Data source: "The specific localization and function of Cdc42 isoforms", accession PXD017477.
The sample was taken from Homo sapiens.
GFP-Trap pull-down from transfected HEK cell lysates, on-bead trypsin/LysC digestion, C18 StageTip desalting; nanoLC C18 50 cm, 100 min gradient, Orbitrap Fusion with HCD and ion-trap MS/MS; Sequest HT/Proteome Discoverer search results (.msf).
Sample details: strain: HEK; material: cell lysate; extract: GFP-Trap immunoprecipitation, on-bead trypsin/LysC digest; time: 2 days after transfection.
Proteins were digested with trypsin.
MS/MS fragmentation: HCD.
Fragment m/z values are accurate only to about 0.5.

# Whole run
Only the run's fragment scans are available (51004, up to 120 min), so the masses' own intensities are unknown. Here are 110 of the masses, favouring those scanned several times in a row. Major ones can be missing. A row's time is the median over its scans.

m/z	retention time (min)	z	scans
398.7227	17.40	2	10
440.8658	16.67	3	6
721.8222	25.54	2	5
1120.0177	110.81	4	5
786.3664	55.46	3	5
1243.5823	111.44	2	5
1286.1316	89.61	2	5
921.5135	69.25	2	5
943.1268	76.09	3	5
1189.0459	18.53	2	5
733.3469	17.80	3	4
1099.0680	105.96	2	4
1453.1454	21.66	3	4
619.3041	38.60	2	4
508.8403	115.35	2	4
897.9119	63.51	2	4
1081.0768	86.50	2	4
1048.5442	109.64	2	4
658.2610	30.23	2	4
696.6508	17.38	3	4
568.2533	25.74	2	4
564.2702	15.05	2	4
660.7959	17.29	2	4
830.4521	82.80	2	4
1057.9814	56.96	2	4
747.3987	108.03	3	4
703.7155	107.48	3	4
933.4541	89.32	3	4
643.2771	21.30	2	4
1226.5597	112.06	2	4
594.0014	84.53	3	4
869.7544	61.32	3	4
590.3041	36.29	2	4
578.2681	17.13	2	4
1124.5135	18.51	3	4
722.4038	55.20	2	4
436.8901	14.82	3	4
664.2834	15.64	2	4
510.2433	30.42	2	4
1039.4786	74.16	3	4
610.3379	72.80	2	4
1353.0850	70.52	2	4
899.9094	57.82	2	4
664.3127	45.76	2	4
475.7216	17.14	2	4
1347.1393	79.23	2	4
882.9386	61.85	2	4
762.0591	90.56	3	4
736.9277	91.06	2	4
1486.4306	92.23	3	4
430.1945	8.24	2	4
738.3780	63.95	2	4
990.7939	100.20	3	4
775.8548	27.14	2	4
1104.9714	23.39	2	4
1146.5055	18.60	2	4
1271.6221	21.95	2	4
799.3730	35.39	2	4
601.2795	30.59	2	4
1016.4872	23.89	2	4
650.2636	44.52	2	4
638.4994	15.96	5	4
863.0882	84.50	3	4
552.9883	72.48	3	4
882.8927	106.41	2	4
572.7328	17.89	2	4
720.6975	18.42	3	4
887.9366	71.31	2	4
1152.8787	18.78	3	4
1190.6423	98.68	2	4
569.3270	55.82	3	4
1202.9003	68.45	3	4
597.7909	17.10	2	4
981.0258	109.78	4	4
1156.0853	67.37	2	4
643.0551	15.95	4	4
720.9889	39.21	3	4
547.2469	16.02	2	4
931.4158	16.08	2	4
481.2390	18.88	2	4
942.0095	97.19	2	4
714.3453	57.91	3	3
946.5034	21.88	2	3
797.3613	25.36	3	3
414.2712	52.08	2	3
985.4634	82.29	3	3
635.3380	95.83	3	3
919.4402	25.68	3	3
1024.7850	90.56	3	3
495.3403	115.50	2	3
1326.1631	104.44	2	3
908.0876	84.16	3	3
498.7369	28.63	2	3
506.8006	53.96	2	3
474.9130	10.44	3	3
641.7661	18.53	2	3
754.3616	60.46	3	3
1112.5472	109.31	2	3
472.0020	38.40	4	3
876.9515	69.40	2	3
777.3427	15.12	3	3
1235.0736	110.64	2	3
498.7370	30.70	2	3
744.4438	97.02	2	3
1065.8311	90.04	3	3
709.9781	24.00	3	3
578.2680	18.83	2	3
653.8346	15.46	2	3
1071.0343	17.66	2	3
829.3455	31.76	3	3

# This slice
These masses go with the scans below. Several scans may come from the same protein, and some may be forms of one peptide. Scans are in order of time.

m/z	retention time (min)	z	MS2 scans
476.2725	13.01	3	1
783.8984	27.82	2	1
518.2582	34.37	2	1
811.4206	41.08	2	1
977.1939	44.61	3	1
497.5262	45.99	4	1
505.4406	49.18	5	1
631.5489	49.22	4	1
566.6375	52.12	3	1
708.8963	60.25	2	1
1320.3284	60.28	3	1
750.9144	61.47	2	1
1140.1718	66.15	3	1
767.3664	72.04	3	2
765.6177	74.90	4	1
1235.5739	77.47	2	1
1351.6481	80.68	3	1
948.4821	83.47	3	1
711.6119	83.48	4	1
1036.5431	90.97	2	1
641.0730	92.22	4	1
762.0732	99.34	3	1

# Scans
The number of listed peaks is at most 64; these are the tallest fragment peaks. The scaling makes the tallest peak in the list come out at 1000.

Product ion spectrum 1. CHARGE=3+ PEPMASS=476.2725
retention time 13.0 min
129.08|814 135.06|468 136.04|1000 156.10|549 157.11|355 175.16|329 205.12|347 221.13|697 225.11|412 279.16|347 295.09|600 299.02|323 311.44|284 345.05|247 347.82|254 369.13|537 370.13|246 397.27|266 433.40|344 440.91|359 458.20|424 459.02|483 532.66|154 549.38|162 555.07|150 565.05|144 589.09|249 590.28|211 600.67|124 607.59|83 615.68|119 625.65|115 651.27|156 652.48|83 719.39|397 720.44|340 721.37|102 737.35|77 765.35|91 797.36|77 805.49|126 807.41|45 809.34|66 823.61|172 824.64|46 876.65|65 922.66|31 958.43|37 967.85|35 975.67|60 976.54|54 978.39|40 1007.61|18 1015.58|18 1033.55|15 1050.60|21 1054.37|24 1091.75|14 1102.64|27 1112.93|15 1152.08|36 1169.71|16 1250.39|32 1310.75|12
Assignment: KVSHVADTKVNTK (prob. 99%)
Explained peaks:
129.08 y1-H2O
295.09 y5++
369.13 b7++
311.44 b6++
589.09 y5
805.49 y7
600.67 y11++
737.35 b7
876.65 y8
975.67 y9
958.43 y9-NH3

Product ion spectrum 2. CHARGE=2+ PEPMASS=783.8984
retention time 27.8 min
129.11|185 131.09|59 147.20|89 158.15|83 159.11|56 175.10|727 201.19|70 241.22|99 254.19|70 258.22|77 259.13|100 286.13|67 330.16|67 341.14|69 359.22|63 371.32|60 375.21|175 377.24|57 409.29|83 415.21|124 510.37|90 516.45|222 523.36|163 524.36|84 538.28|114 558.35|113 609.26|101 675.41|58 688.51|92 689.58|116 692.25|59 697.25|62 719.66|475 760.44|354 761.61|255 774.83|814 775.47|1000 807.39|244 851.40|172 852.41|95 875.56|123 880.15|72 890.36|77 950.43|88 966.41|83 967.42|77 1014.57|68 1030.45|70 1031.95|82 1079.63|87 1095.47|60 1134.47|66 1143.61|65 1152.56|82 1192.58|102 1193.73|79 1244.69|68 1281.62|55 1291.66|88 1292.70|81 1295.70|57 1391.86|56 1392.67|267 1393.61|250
Assignment: SAFTERDAGSGLVTR (prob. 99%)
Explained peaks:
774.83 prec-H2O++
175.10 y1
760.44 y8
1392.67 b14
1393.61 b14 13C
807.39 b7
516.45 y10++
375.21 y3
875.56 y9
689.58 y7
1192.58 b12
259.13 y2-NH3
1291.66 b13
1079.63 b11
158.15 y1-NH3
1292.70 b13 13C
1193.73 b12 13C
258.22 y2-H2O
1244.69 y12-NH3
1014.57 y10-NH3
1143.61 y11-NH3
692.25 b6
131.09 a2
675.41 b6-NH3
159.11 b2

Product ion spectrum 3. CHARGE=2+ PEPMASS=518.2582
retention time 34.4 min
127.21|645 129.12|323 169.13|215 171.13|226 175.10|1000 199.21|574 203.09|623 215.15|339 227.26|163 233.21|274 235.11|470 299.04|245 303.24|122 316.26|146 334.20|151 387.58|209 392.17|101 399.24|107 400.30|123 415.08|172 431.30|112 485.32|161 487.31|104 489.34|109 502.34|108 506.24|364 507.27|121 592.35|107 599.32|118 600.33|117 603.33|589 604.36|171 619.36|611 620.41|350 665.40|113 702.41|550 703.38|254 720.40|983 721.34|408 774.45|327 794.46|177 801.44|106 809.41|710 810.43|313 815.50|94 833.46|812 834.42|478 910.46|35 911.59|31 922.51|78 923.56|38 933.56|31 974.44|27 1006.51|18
Assignment: AMLTLNNCR (prob. 90%)
Explained peaks:
175.10 y1 or a2
720.40 y6
833.46 y7
203.09 b2
619.36 y5
834.42 y7 13C
721.34 y6 13C
506.24 y4
316.26 b3
507.27 y4 13C
502.34 a5
399.24 b4-H2O
392.17 y3
815.50 y7-H2O

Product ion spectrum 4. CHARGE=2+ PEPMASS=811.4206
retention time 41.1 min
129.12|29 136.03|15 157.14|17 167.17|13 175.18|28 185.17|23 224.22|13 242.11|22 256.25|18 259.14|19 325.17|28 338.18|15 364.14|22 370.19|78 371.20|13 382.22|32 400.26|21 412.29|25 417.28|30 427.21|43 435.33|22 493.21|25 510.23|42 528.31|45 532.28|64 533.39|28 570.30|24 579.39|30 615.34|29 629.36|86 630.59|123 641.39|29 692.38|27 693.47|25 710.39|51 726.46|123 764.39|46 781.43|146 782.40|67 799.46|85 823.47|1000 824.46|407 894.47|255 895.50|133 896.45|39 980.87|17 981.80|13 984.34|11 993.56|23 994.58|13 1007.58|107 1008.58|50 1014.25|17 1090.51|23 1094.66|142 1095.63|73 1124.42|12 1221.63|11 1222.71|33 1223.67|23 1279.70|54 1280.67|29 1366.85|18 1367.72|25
Assignment: TGPSGQSLAPPPPPYR (prob. 99%)
Explained peaks:
823.47 y7
824.46 y7 13C
894.47 y8
781.43 b9-H2O
1094.66 y10
895.50 y8 13C
726.46 y6
1007.58 y9
629.36 y5
799.46 b9
1095.63 y10 13C
532.28 y4
1279.70 y12
710.39 b8-H2O
1008.58 y9 13C
528.31 b6
510.23 b6-H2O
896.45 b10
1222.71 y11
382.22 b5-H2O
417.28 y3-H2O
1280.67 y12 13C
615.34 b7
533.39 y4 13C
175.18 y1
325.17 b4-H2O
1223.67 y11 13C
993.56 b11
1090.51 b12
435.33 y3
400.26 b5
157.14 y1-H2O
338.18 y2
994.58 b11 13C

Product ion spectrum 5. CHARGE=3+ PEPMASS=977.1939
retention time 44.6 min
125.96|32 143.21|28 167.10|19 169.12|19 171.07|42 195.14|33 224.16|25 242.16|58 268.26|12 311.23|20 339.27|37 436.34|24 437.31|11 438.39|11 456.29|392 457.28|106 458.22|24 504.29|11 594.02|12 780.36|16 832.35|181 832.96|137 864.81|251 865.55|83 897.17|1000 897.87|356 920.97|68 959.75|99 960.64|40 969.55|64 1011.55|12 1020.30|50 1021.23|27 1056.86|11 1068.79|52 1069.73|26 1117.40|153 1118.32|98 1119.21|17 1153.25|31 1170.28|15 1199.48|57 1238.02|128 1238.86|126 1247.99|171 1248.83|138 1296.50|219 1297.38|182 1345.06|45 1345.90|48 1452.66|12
Assignment: GLAPPPPTSASPSLLSNRPPPPARDPPSR (prob. 90%)
Explained peaks:
897.17 y26+++
456.29 y4
864.81 y25+++
1296.50 y25++
832.35 y24+++
1247.99 y24++
1238.02 b25++
457.28 y4 13C
969.55 b20++
242.16 b3
1199.48 y23++
1345.06 y26++
171.07 b2
339.27 b4
143.21 a2
224.16 b3-H2O
436.34 b5
311.23 a4

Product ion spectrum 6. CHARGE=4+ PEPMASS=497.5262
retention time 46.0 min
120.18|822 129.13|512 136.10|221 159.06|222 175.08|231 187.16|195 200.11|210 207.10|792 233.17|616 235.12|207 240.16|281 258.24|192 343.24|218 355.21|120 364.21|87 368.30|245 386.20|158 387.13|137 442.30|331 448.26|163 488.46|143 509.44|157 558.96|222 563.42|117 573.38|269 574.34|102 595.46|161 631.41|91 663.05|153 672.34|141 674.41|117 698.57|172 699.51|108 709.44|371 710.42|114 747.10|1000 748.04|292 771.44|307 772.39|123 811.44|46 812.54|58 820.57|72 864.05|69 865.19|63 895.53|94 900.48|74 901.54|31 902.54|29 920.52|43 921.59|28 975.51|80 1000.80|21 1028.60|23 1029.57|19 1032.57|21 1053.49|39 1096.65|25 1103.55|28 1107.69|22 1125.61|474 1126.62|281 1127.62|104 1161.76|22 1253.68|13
Assignment: LFSFPAAKPKEPTMVAPR (prob. 99%)
Explained peaks:
747.10 y14++
120.18 imm(F)
233.17 a2
1125.61 y10
442.30 y4
771.44 y7
1126.62 y10 13C
573.38 y5
175.08 y1
343.24 y3
698.57 y13++
386.20 y7++
663.05 y12++
772.39 y7 13C
563.42 y10++
674.41 y6
900.48 y8
820.57 y15++
864.05 y16++
811.44 y15-H2O++
901.54 y8 13C
1028.60 y9
1107.69 y10-H2O
1029.57 y9 13C
1253.68 y11

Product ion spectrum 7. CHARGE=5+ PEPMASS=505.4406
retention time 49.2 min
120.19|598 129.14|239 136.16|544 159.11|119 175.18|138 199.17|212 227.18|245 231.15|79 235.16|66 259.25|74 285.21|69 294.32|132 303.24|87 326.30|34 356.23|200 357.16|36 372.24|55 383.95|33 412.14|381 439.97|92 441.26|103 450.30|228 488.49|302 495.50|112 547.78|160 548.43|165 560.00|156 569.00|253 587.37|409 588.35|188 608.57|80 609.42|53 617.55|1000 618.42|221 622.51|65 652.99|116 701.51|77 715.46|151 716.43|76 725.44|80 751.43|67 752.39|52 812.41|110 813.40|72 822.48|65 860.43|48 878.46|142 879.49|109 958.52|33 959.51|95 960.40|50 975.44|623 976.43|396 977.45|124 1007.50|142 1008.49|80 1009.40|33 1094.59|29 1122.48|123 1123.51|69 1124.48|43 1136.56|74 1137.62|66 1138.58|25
Assignment: YSFHPVEDFPAPEEYKHFQR (prob. 99%)
Explained peaks:
617.55 y9++
975.44 b8
120.19 imm(F)
136.16 imm(Y)
587.37 y4
976.43 b8 13C
488.49 b8++
569.00 y8++
450.30 y3
588.35 y4 13C
715.46 y5
1007.50 y7
878.46 y6
175.18 y1
294.32 y4++
1122.48 b9
652.99 y10++
439.97 y6++
303.24 y2
1008.49 y7 13C
701.51 y11++
716.43 y5 13C
1136.56 y8
285.21 y2-H2O
1123.51 b9 13C
1137.62 y8 13C
860.43 b7

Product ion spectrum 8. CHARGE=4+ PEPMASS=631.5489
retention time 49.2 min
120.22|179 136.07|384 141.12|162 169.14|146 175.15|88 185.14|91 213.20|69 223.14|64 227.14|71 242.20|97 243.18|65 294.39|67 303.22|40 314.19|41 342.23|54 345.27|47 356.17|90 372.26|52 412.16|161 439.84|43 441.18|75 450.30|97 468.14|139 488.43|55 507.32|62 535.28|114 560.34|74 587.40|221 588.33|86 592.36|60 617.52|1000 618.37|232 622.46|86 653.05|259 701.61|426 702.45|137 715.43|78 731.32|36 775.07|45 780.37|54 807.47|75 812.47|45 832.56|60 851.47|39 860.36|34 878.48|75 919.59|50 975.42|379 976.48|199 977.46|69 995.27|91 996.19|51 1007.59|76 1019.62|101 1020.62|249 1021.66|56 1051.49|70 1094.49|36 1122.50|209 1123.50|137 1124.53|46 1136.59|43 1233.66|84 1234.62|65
The same neutral mass as scan 7, in a different charge state and at about the same time. Shared peaks include scan 7's y5, y6, y6++, y7, y8, y9++, y10++ and y11++.
Assignment: YSFHPVEDFPAPEEYKHFQR (prob. 99%)
Explained peaks:
617.52 y9++
701.61 y11++
136.07 imm(Y)
975.42 b8
653.05 y10++
587.40 y4
1122.50 b9
976.48 b8 13C
120.22 imm(F)
468.14 y11+++
1123.50 b9 13C
535.28 b4
450.30 y3
995.27 y16++
175.15 y1
588.33 y4 13C
1233.66 y9
715.43 y5
1007.59 y7
878.48 y6
1234.62 y9 13C
223.14 a2
507.32 a4
488.43 b8++
775.07 y12++
1136.59 y8
439.84 y6++
303.22 y2
1094.49 a9
731.32 b6
860.36 b7

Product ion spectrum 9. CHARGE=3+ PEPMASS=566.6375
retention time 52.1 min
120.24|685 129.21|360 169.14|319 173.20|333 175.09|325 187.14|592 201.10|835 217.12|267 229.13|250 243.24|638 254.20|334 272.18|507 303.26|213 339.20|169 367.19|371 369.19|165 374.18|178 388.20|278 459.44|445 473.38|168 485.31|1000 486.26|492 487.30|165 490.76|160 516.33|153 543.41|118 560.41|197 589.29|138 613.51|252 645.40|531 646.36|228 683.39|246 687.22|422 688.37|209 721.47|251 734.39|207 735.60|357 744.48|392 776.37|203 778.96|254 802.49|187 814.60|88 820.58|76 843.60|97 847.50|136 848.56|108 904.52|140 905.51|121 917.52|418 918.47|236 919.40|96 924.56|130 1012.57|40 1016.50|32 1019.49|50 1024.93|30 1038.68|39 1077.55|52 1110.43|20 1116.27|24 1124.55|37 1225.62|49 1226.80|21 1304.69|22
Assignment: VEPFTSLHVQLQSGR (prob. 99%)
Explained peaks:
201.10 a2
120.24 imm(F)
687.22 y12++
735.60 y13++
175.09 y1
388.20 b7++
613.51 y11++
229.13 b2
734.39 b13++
560.41 y5
473.38 b4
490.76 y13+++
924.56 y8
543.41 y5-NH3
1019.49 y9-H2O
1225.62 y11
1124.55 y10
1226.80 y11 13C

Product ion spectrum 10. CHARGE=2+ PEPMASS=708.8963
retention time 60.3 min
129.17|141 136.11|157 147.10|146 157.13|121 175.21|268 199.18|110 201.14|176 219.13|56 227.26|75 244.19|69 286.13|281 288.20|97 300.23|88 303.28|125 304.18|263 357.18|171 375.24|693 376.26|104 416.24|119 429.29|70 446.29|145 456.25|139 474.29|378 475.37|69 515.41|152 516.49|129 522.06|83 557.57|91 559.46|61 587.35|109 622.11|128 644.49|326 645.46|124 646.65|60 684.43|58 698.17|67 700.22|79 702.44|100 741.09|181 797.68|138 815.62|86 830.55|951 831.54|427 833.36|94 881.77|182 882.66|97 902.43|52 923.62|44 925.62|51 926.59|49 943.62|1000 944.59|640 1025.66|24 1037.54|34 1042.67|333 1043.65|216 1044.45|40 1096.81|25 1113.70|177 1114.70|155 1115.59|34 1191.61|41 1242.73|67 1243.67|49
Assignment: SSEAVIWEVLRK (prob. 99%)
Explained peaks:
943.62 y7
830.55 y6
375.24 b4
944.59 y7 13C
831.54 y6 13C
474.29 b5
1042.67 y8
644.49 y5
286.13 b3-H2O
175.21 b2
304.18 b3
1043.65 y8 13C
1113.70 y9
357.18 b4-H2O
515.41 y4
147.10 a2 or y1
446.29 a5
129.17 y1-H2O
456.25 b5-H2O
622.11 y10++
303.28 y2
645.46 y5 13C
157.13 b2-H2O
416.24 y3 or y6++
587.35 b6
376.26 b4 13C
557.57 y9++
522.06 y8++
475.37 b5 13C
559.46 a6
902.43 b8
925.62 y7-H2O
1025.66 y8-NH3

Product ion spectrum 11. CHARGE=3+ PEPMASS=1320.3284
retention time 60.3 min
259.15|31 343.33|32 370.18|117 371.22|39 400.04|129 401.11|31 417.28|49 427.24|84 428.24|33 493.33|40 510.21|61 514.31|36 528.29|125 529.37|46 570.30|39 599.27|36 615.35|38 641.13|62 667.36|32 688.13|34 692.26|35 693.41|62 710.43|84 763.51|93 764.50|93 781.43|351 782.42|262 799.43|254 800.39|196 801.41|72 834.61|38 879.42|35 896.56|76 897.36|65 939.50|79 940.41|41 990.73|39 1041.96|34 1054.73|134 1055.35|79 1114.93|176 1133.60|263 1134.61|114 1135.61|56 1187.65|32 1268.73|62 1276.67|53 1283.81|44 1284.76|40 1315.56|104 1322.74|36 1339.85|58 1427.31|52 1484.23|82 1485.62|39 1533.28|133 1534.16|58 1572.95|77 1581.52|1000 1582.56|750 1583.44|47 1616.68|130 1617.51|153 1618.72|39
Compared with scan 4, this peptide measures about 2337.14 Da heavier. Recurring here: scan 4's b6, b7, b9 and b10.
Assignment: TGPSGQSLAPPPPPYRQPPGVPNGPSSPTNESAPELPQR (prob. 90%)
Explained peaks:
781.43 b9-H2O
799.43 b9
1114.93 y22++
1616.68 y31++
400.04 y3 or b5
528.29 b6
370.18 y6++
710.43 b8-H2O
1484.23 y28++
939.50 y18++
896.56 b10
510.21 b6-H2O
529.37 b6 13C
615.35 b7
1187.65 b13

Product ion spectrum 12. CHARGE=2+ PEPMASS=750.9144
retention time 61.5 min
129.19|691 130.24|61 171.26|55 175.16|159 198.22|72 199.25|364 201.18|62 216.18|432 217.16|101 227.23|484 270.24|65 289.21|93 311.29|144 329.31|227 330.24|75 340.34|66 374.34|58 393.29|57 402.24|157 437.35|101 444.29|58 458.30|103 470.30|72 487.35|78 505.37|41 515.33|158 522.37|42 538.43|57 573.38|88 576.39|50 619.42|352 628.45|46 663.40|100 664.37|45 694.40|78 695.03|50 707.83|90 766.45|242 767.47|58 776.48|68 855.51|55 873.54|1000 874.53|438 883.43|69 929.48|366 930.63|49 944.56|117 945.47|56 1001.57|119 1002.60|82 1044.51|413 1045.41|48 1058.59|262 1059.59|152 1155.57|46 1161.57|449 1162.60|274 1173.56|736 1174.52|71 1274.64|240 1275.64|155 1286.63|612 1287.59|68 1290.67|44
Assignment: LLLCGGAPLSATTQR (prob. 90%)
Explained peaks:
873.54 y8
227.23 b2
1161.57 y12
874.53 y8 13C
199.25 a2
1162.60 y12 13C
1058.59 y11
1274.64 y13
175.16 y1
1275.64 y13 13C
1059.59 y11 13C
1001.57 y10
944.56 y9
437.35 y8++
663.40 y6
1002.60 y10 13C
694.40 y14++
487.35 y4-H2O
776.48 y7
340.34 b3
945.47 y9 13C
855.51 y8-H2O
576.39 y5
628.45 b7
664.37 y6 13C
505.37 y4

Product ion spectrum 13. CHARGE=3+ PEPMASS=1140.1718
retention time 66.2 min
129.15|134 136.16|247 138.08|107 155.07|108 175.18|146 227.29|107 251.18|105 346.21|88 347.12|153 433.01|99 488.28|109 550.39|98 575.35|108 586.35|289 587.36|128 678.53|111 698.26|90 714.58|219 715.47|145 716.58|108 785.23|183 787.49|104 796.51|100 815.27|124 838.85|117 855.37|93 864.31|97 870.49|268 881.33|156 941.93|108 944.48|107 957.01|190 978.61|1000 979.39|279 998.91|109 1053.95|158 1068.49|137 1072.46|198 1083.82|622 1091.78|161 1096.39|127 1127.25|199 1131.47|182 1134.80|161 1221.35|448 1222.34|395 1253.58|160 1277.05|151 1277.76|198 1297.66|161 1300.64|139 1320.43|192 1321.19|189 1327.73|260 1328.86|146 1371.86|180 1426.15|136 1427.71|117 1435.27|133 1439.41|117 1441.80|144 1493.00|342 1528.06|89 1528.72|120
Assignment: YSLADQTSGDQSPLPPCTPTPPCAEM[+15.9949]RED[-18.0106]SAR (prob. 10%) / YSLADQTSGDQSPLPPCTPTPPCAEM[+15.9949]REDS[-18.0106]AR (prob. 5%) / YSLADQTSGDQSPLPPCTPTPPCAEM[+15.9949]RE[-18.0106]DSAR (prob. 5%)
Same sequence; the site is what is uncertain.
Explained peaks for the first candidate:
978.61 y18++
1083.82 y20++
1493.00 y28++
136.16 imm(Y)
1127.25 y21++
1320.43 y25++
1253.58 b12
881.33 y16++ or b17++
1277.05 y24++
175.18 y1
1435.27 y27++
251.18 b2
550.39 b5
698.26 y6-NH3
1528.06 y29++
346.21 b3-H2O

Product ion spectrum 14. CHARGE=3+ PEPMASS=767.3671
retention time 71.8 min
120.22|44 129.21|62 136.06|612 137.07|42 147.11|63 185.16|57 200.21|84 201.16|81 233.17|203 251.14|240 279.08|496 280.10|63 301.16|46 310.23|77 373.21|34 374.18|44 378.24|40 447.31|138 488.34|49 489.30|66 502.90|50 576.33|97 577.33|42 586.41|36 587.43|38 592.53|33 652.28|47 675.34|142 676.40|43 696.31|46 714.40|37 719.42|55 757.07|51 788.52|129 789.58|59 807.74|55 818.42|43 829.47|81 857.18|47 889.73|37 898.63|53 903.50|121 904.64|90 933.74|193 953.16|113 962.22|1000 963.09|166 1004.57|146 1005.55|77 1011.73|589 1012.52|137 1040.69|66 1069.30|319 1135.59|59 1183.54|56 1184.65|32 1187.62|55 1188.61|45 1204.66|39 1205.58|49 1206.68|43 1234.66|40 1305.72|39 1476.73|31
Assignment: YDVGGGERFDSLTDLVEHYK (prob. 99%)
Explained peaks:
962.22 y17++
136.06 imm(Y)
1011.73 y18++
279.08 b2
1069.30 y19++
251.14 a2
933.74 y16++
1004.57 y8
675.34 y5
447.31 y3
788.52 y6
903.50 y7
953.16 y17-H2O++
576.33 y4
904.64 y7 13C
310.23 y2
1005.55 y8 13C
147.11 y1
129.21 y1-H2O
789.58 y6 13C
1183.54 b11
1187.62 y10-NH3
757.07 b14++
502.90 y8++
1188.61 y10-NH3 13C
120.22 imm(F)
676.40 y5 13C
577.33 y4 13C
378.24 b3
1204.66 y10
592.53 b11++
1184.65 b11 13C

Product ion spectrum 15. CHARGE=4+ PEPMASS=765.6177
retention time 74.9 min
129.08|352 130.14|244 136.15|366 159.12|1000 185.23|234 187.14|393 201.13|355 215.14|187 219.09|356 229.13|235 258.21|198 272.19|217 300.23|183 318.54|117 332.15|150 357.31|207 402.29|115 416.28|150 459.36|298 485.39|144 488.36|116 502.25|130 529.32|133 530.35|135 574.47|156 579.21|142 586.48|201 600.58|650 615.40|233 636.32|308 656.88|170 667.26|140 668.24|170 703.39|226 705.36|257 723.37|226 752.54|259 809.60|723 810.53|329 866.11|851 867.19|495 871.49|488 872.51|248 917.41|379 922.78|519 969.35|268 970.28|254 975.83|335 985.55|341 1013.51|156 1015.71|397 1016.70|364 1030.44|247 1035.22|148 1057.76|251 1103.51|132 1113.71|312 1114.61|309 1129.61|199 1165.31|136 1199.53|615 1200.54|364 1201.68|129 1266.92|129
Assignment: ITENASDADLWLLNSCTVKNPAEDHFR (prob. 90%)
Explained peaks:
159.12 imm(W)
866.11 y15++
809.60 y14++
922.78 y16++
871.49 y7
1015.71 y17++
187.14 a2
917.41 b9
985.55 y8
1113.71 y9
459.36 y3
752.54 y13++
872.51 y7 13C
1030.44 b10
615.40 y16+++
703.39 y5
1129.61 y19++
215.14 b2
1013.51 b10-NH3
574.47 y4
1165.31 y20++
529.32 b5
502.25 y13+++

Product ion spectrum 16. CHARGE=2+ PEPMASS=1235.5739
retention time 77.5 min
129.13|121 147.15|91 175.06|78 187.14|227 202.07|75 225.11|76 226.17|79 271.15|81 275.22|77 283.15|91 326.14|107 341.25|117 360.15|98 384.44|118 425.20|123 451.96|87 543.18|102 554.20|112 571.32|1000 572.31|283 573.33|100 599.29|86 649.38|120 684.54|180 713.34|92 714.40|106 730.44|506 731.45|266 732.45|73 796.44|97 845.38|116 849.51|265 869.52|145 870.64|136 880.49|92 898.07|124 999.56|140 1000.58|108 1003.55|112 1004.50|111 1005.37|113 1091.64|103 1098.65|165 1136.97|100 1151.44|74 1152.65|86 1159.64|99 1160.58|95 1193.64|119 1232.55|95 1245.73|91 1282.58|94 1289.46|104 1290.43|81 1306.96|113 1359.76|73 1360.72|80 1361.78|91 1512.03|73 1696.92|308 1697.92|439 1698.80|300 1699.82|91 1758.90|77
Assignment: LGPQDSDPTEANLESADPELCIR (prob. 90%)
Explained peaks:
730.44 y6
731.45 y6 13C
845.38 y7
1003.55 y9
713.34 b7
1245.73 y11
271.15 y2-NH3
175.06 y1
1359.76 y12

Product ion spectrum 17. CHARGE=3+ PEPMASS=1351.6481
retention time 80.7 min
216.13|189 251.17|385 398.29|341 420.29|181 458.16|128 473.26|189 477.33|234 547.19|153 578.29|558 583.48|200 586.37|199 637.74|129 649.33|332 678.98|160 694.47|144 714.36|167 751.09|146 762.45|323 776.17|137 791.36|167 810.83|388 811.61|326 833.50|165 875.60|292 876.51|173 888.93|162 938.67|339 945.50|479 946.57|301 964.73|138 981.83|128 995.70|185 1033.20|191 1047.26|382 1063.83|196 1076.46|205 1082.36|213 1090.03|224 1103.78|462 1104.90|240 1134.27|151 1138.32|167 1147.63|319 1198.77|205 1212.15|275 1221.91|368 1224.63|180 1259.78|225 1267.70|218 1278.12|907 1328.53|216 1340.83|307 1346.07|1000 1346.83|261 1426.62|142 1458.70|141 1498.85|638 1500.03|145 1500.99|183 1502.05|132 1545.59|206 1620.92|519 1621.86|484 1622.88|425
Assignment: SNTTSKPSHLVDAHTAEVN[+0.9840]CLSFNPYSEFILATGSADK (prob. 35%) / SNTTSKPSHLVDAHTAEVNCLSFN[+0.9840]PYSEFILATGSADK (prob. 20%) / SNTTSKPSHLVDAHTAEVNCLSFNPYSEFILATGSADK at M+1 (prob. 15%) / SN[+0.9840]TTSKPSHLVDAHTAEVNCLSFNPYSEFILATGSADK (prob. 5%)
Explained peaks for the first candidate:
1346.07 prec-H2O+++
1278.12 b24++
1498.85 y14
578.29 y6
1103.78 b21++
1047.26 b20++
938.67 b18++
649.33 y7
762.45 y8
1147.63 b22++
875.60 y9
1212.15 b23-H2O++ or b34+++
477.33 y5
1267.70 b12
473.26 b5-H2O
1500.99 y28++
420.29 y4
876.51 y9 13C
888.93 b17++
1500.03 y14 13C
1458.70 b14-NH3

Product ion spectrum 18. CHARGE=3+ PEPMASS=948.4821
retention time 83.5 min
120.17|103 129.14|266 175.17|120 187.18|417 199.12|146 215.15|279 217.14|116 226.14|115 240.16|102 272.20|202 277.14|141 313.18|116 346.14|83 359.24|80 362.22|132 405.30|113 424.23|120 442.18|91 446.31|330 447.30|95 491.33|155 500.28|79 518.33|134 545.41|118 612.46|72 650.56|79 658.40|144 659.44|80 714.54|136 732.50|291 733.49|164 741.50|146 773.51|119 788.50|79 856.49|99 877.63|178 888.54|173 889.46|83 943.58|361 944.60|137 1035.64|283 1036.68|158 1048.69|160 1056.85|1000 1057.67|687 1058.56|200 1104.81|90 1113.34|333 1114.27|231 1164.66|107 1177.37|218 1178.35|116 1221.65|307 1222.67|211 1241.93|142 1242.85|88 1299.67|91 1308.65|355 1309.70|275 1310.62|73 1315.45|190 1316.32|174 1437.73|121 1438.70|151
Assignment: TLFEKLPEYFFENKNSDEINIPR (prob. 99%)
Explained peaks:
1056.85 y17++
187.18 a2
943.58 y8
1113.34 y18++
732.50 b6
215.15 b2
1177.37 y19++
272.20 y2
1315.45 y21++
733.49 b6 13C
491.33 b4
741.50 y6
1241.93 y20++
944.60 y8 13C
362.22 b3
175.17 y1
120.17 imm(F)
856.49 y7
1299.67 y11
788.50 y13++
650.56 y11++
612.46 y5

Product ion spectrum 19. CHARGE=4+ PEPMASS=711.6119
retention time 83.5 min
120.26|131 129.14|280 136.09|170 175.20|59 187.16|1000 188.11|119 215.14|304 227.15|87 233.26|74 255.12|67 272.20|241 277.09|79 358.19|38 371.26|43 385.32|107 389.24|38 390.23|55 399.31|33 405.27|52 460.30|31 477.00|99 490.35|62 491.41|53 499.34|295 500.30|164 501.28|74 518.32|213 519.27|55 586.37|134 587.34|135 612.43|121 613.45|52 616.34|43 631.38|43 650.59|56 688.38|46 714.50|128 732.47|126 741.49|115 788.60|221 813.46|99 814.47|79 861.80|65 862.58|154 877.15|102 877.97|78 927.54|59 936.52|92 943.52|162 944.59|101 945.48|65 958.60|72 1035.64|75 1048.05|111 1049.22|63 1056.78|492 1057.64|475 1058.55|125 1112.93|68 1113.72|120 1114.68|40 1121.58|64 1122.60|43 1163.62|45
The same neutral mass as scan 18, in a different charge state and at about the same time. The peaks in common include scan 18's y1, y2, y5, y6, y8, y11++, y13++ and y17++.
Assignment: TLFEKLPEYFFENKNSDEINIPR (prob. 99%)
Explained peaks:
187.16 a2
1056.78 y17++
215.14 b2
499.34 y4
272.20 y2
788.60 y13++
136.09 imm(Y)
943.52 y8
120.26 imm(F)
714.50 b6-H2O
732.47 b6
612.43 y5
741.49 y6
385.32 y3
877.15 y21+++
944.59 y8 13C
477.00 y12+++
958.60 b8
255.12 y2-NH3
1121.58 b9
175.20 y1
650.59 y11++
613.45 y5 13C
371.26 y6++
1122.60 b9 13C

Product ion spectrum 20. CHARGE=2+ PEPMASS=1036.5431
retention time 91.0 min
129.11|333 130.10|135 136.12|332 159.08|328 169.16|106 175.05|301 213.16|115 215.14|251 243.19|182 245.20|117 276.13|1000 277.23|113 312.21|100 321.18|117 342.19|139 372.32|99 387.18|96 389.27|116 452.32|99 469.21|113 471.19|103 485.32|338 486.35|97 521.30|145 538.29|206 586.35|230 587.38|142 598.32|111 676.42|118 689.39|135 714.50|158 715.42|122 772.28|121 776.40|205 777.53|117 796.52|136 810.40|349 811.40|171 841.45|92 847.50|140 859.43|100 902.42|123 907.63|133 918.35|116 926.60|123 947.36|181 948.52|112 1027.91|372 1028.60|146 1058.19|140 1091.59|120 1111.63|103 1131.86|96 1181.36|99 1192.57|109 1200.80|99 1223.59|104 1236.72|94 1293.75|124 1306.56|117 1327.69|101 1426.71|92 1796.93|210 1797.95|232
Assignment: HREDVLSLLETFQLDTR (prob. 90%)
Explained peaks:
276.13 y2
1027.91 prec-H2O++
175.05 y1
1797.95 b15 13C
1796.93 b15
538.29 b4
521.30 b4-NH3
1293.75 b11
1192.57 b10
841.45 b14++

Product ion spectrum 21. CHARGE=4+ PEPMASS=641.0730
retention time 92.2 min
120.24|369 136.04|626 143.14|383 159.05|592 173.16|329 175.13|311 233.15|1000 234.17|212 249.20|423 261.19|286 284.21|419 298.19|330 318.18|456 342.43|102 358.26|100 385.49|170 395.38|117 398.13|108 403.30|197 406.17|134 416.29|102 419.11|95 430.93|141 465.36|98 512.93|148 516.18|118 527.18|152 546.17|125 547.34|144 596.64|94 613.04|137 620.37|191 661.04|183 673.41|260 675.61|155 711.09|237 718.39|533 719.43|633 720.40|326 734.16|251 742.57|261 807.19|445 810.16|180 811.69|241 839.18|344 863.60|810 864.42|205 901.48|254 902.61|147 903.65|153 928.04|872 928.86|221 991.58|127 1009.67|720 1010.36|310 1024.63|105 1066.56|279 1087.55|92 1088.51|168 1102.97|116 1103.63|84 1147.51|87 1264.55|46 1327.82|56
Assignment: FLGLLYELEENTDKAVECYRR (prob. 90%)
Explained peaks:
233.15 a2
928.04 y15++
863.60 y14++
1009.67 y16++
136.04 imm(Y)
318.18 b3
807.19 y13++
120.24 imm(F)
175.13 y1
261.19 b2
742.57 y12++
673.41 y16+++
403.30 a4
512.93 y8++
1024.63 y8

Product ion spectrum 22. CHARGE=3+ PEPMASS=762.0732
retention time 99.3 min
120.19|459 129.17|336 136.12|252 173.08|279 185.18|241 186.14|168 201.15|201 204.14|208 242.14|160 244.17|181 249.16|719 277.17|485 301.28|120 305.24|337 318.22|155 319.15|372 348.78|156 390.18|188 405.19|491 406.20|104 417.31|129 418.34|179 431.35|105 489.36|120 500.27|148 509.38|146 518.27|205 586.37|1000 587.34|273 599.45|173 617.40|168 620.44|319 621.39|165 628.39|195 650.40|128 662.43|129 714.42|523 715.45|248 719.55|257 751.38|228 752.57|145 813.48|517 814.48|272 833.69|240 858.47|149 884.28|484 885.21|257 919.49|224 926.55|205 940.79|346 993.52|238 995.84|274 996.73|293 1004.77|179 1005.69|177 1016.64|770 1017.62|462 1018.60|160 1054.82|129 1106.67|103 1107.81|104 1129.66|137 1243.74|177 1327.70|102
Assignment: FEQLTLDGHNLPSLVCVITGK (prob. 90%)
Explained peaks:
1016.64 y10
249.16 a2
714.42 b6-H2O
405.19 b3
277.17 b2
884.28 y17++
1017.62 y10 13C
120.19 imm(F)
940.79 y18++
305.24 y3
129.17 y1-H2O
620.44 y6
719.55 y7 or y14++
833.69 y16++
919.49 y9
204.14 y2
518.27 b4
1004.77 y19++
418.34 y4
1243.74 y12
621.39 y6 13C
500.27 b4-H2O or y5-NH3
1129.66 y11
406.20 b3 13C

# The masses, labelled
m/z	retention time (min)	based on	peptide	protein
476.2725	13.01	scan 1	KVSHVADTKVNTK	MAGED2
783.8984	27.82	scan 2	SAFTERDAGSGLVTR	ALG1
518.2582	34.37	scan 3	AMLTLNNCR	FANCD2
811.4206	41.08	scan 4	TGPSGQSLAPPPPPYR	WIPF2
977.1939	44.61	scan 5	GLAPPPPTSASPSLLSNRPPPPARDPPSR	WIPF2
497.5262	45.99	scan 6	LFSFPAAKPKEPTMVAPR	INF2
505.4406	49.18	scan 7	YSFHPVEDFPAPEEYKHFQR	WIPF2
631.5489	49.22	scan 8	YSFHPVEDFPAPEEYKHFQR	WIPF2
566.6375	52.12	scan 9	VEPFTSLHVQLQSGR	NBEAL2
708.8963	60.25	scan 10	SSEAVIWEVLRK	MAGED2
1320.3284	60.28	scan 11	TGPSGQSLAPPPPPYRQPPGVPNGPSSPTNESAPELPQR	WIPF2
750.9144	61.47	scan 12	LLLCGGAPLSATTQR	ACSL3
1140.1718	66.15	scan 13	YSLADQTSGDQSPLPPCTPTPPCAEM[+15.9949]RED[-18.0106]SAR (only a guess)	PTPN11, if the peptide is right
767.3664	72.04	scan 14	YDVGGGERFDSLTDLVEHYK	PTPN11
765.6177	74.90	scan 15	ITENASDADLWLLNSCTVKNPAEDHFR	CDKAL1
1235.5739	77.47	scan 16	LGPQDSDPTEANLESADPELCIR	INF2
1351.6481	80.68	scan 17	SNTTSKPSHLVDAHTAEVN[+0.9840]CLSFNPYSEFILATGSADK (only a guess)	RBBP7, if the peptide is right
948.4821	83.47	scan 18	TLFEKLPEYFFENKNSDEINIPR	FANCD2
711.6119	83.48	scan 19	TLFEKLPEYFFENKNSDEINIPR	FANCD2
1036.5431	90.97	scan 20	HREDVLSLLETFQLDTR	FANCD2
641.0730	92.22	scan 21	FLGLLYELEENTDKAVECYRR	RANBP2
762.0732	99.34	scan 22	FEQLTLDGHNLPSLVCVITGK	ALG1

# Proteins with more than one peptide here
- Scans 1 and 10: 2 peptides of Melanoma-associated antigen D2 (MAGED2, Q9UNF1). These scans cover residues 125-137 and 386-397 of its 606 residues.
- Scans 2 and 22: 2 peptides of Chitobiosyldiphosphodolichol beta-mannosyltransferase (ALG1, Q9BT22). These scans cover residues 258-272 and 302-322 of its 464 residues.
- Scans 3, 18, 19 and 20: 3 peptides of Fanconi anemia group D2 protein (FANCD2, Q9BXW9). These scans cover residues 152-174, 1320-1336 and 1373-1381 of its 1451 residues.
- Scans 4, 5, 7, 8 and 11: 4 peptides of WAS/WASL-interacting protein family member 2 (WIPF2, Q8TF74). These scans cover residues 241-279, 293-321 and 400-419 of its 440 residues.
- Scans 6 and 16: 2 peptides of Inverted formin-2 (INF2, Q27J81). These scans cover residues 18-40 and 605-622 of its 1249 residues.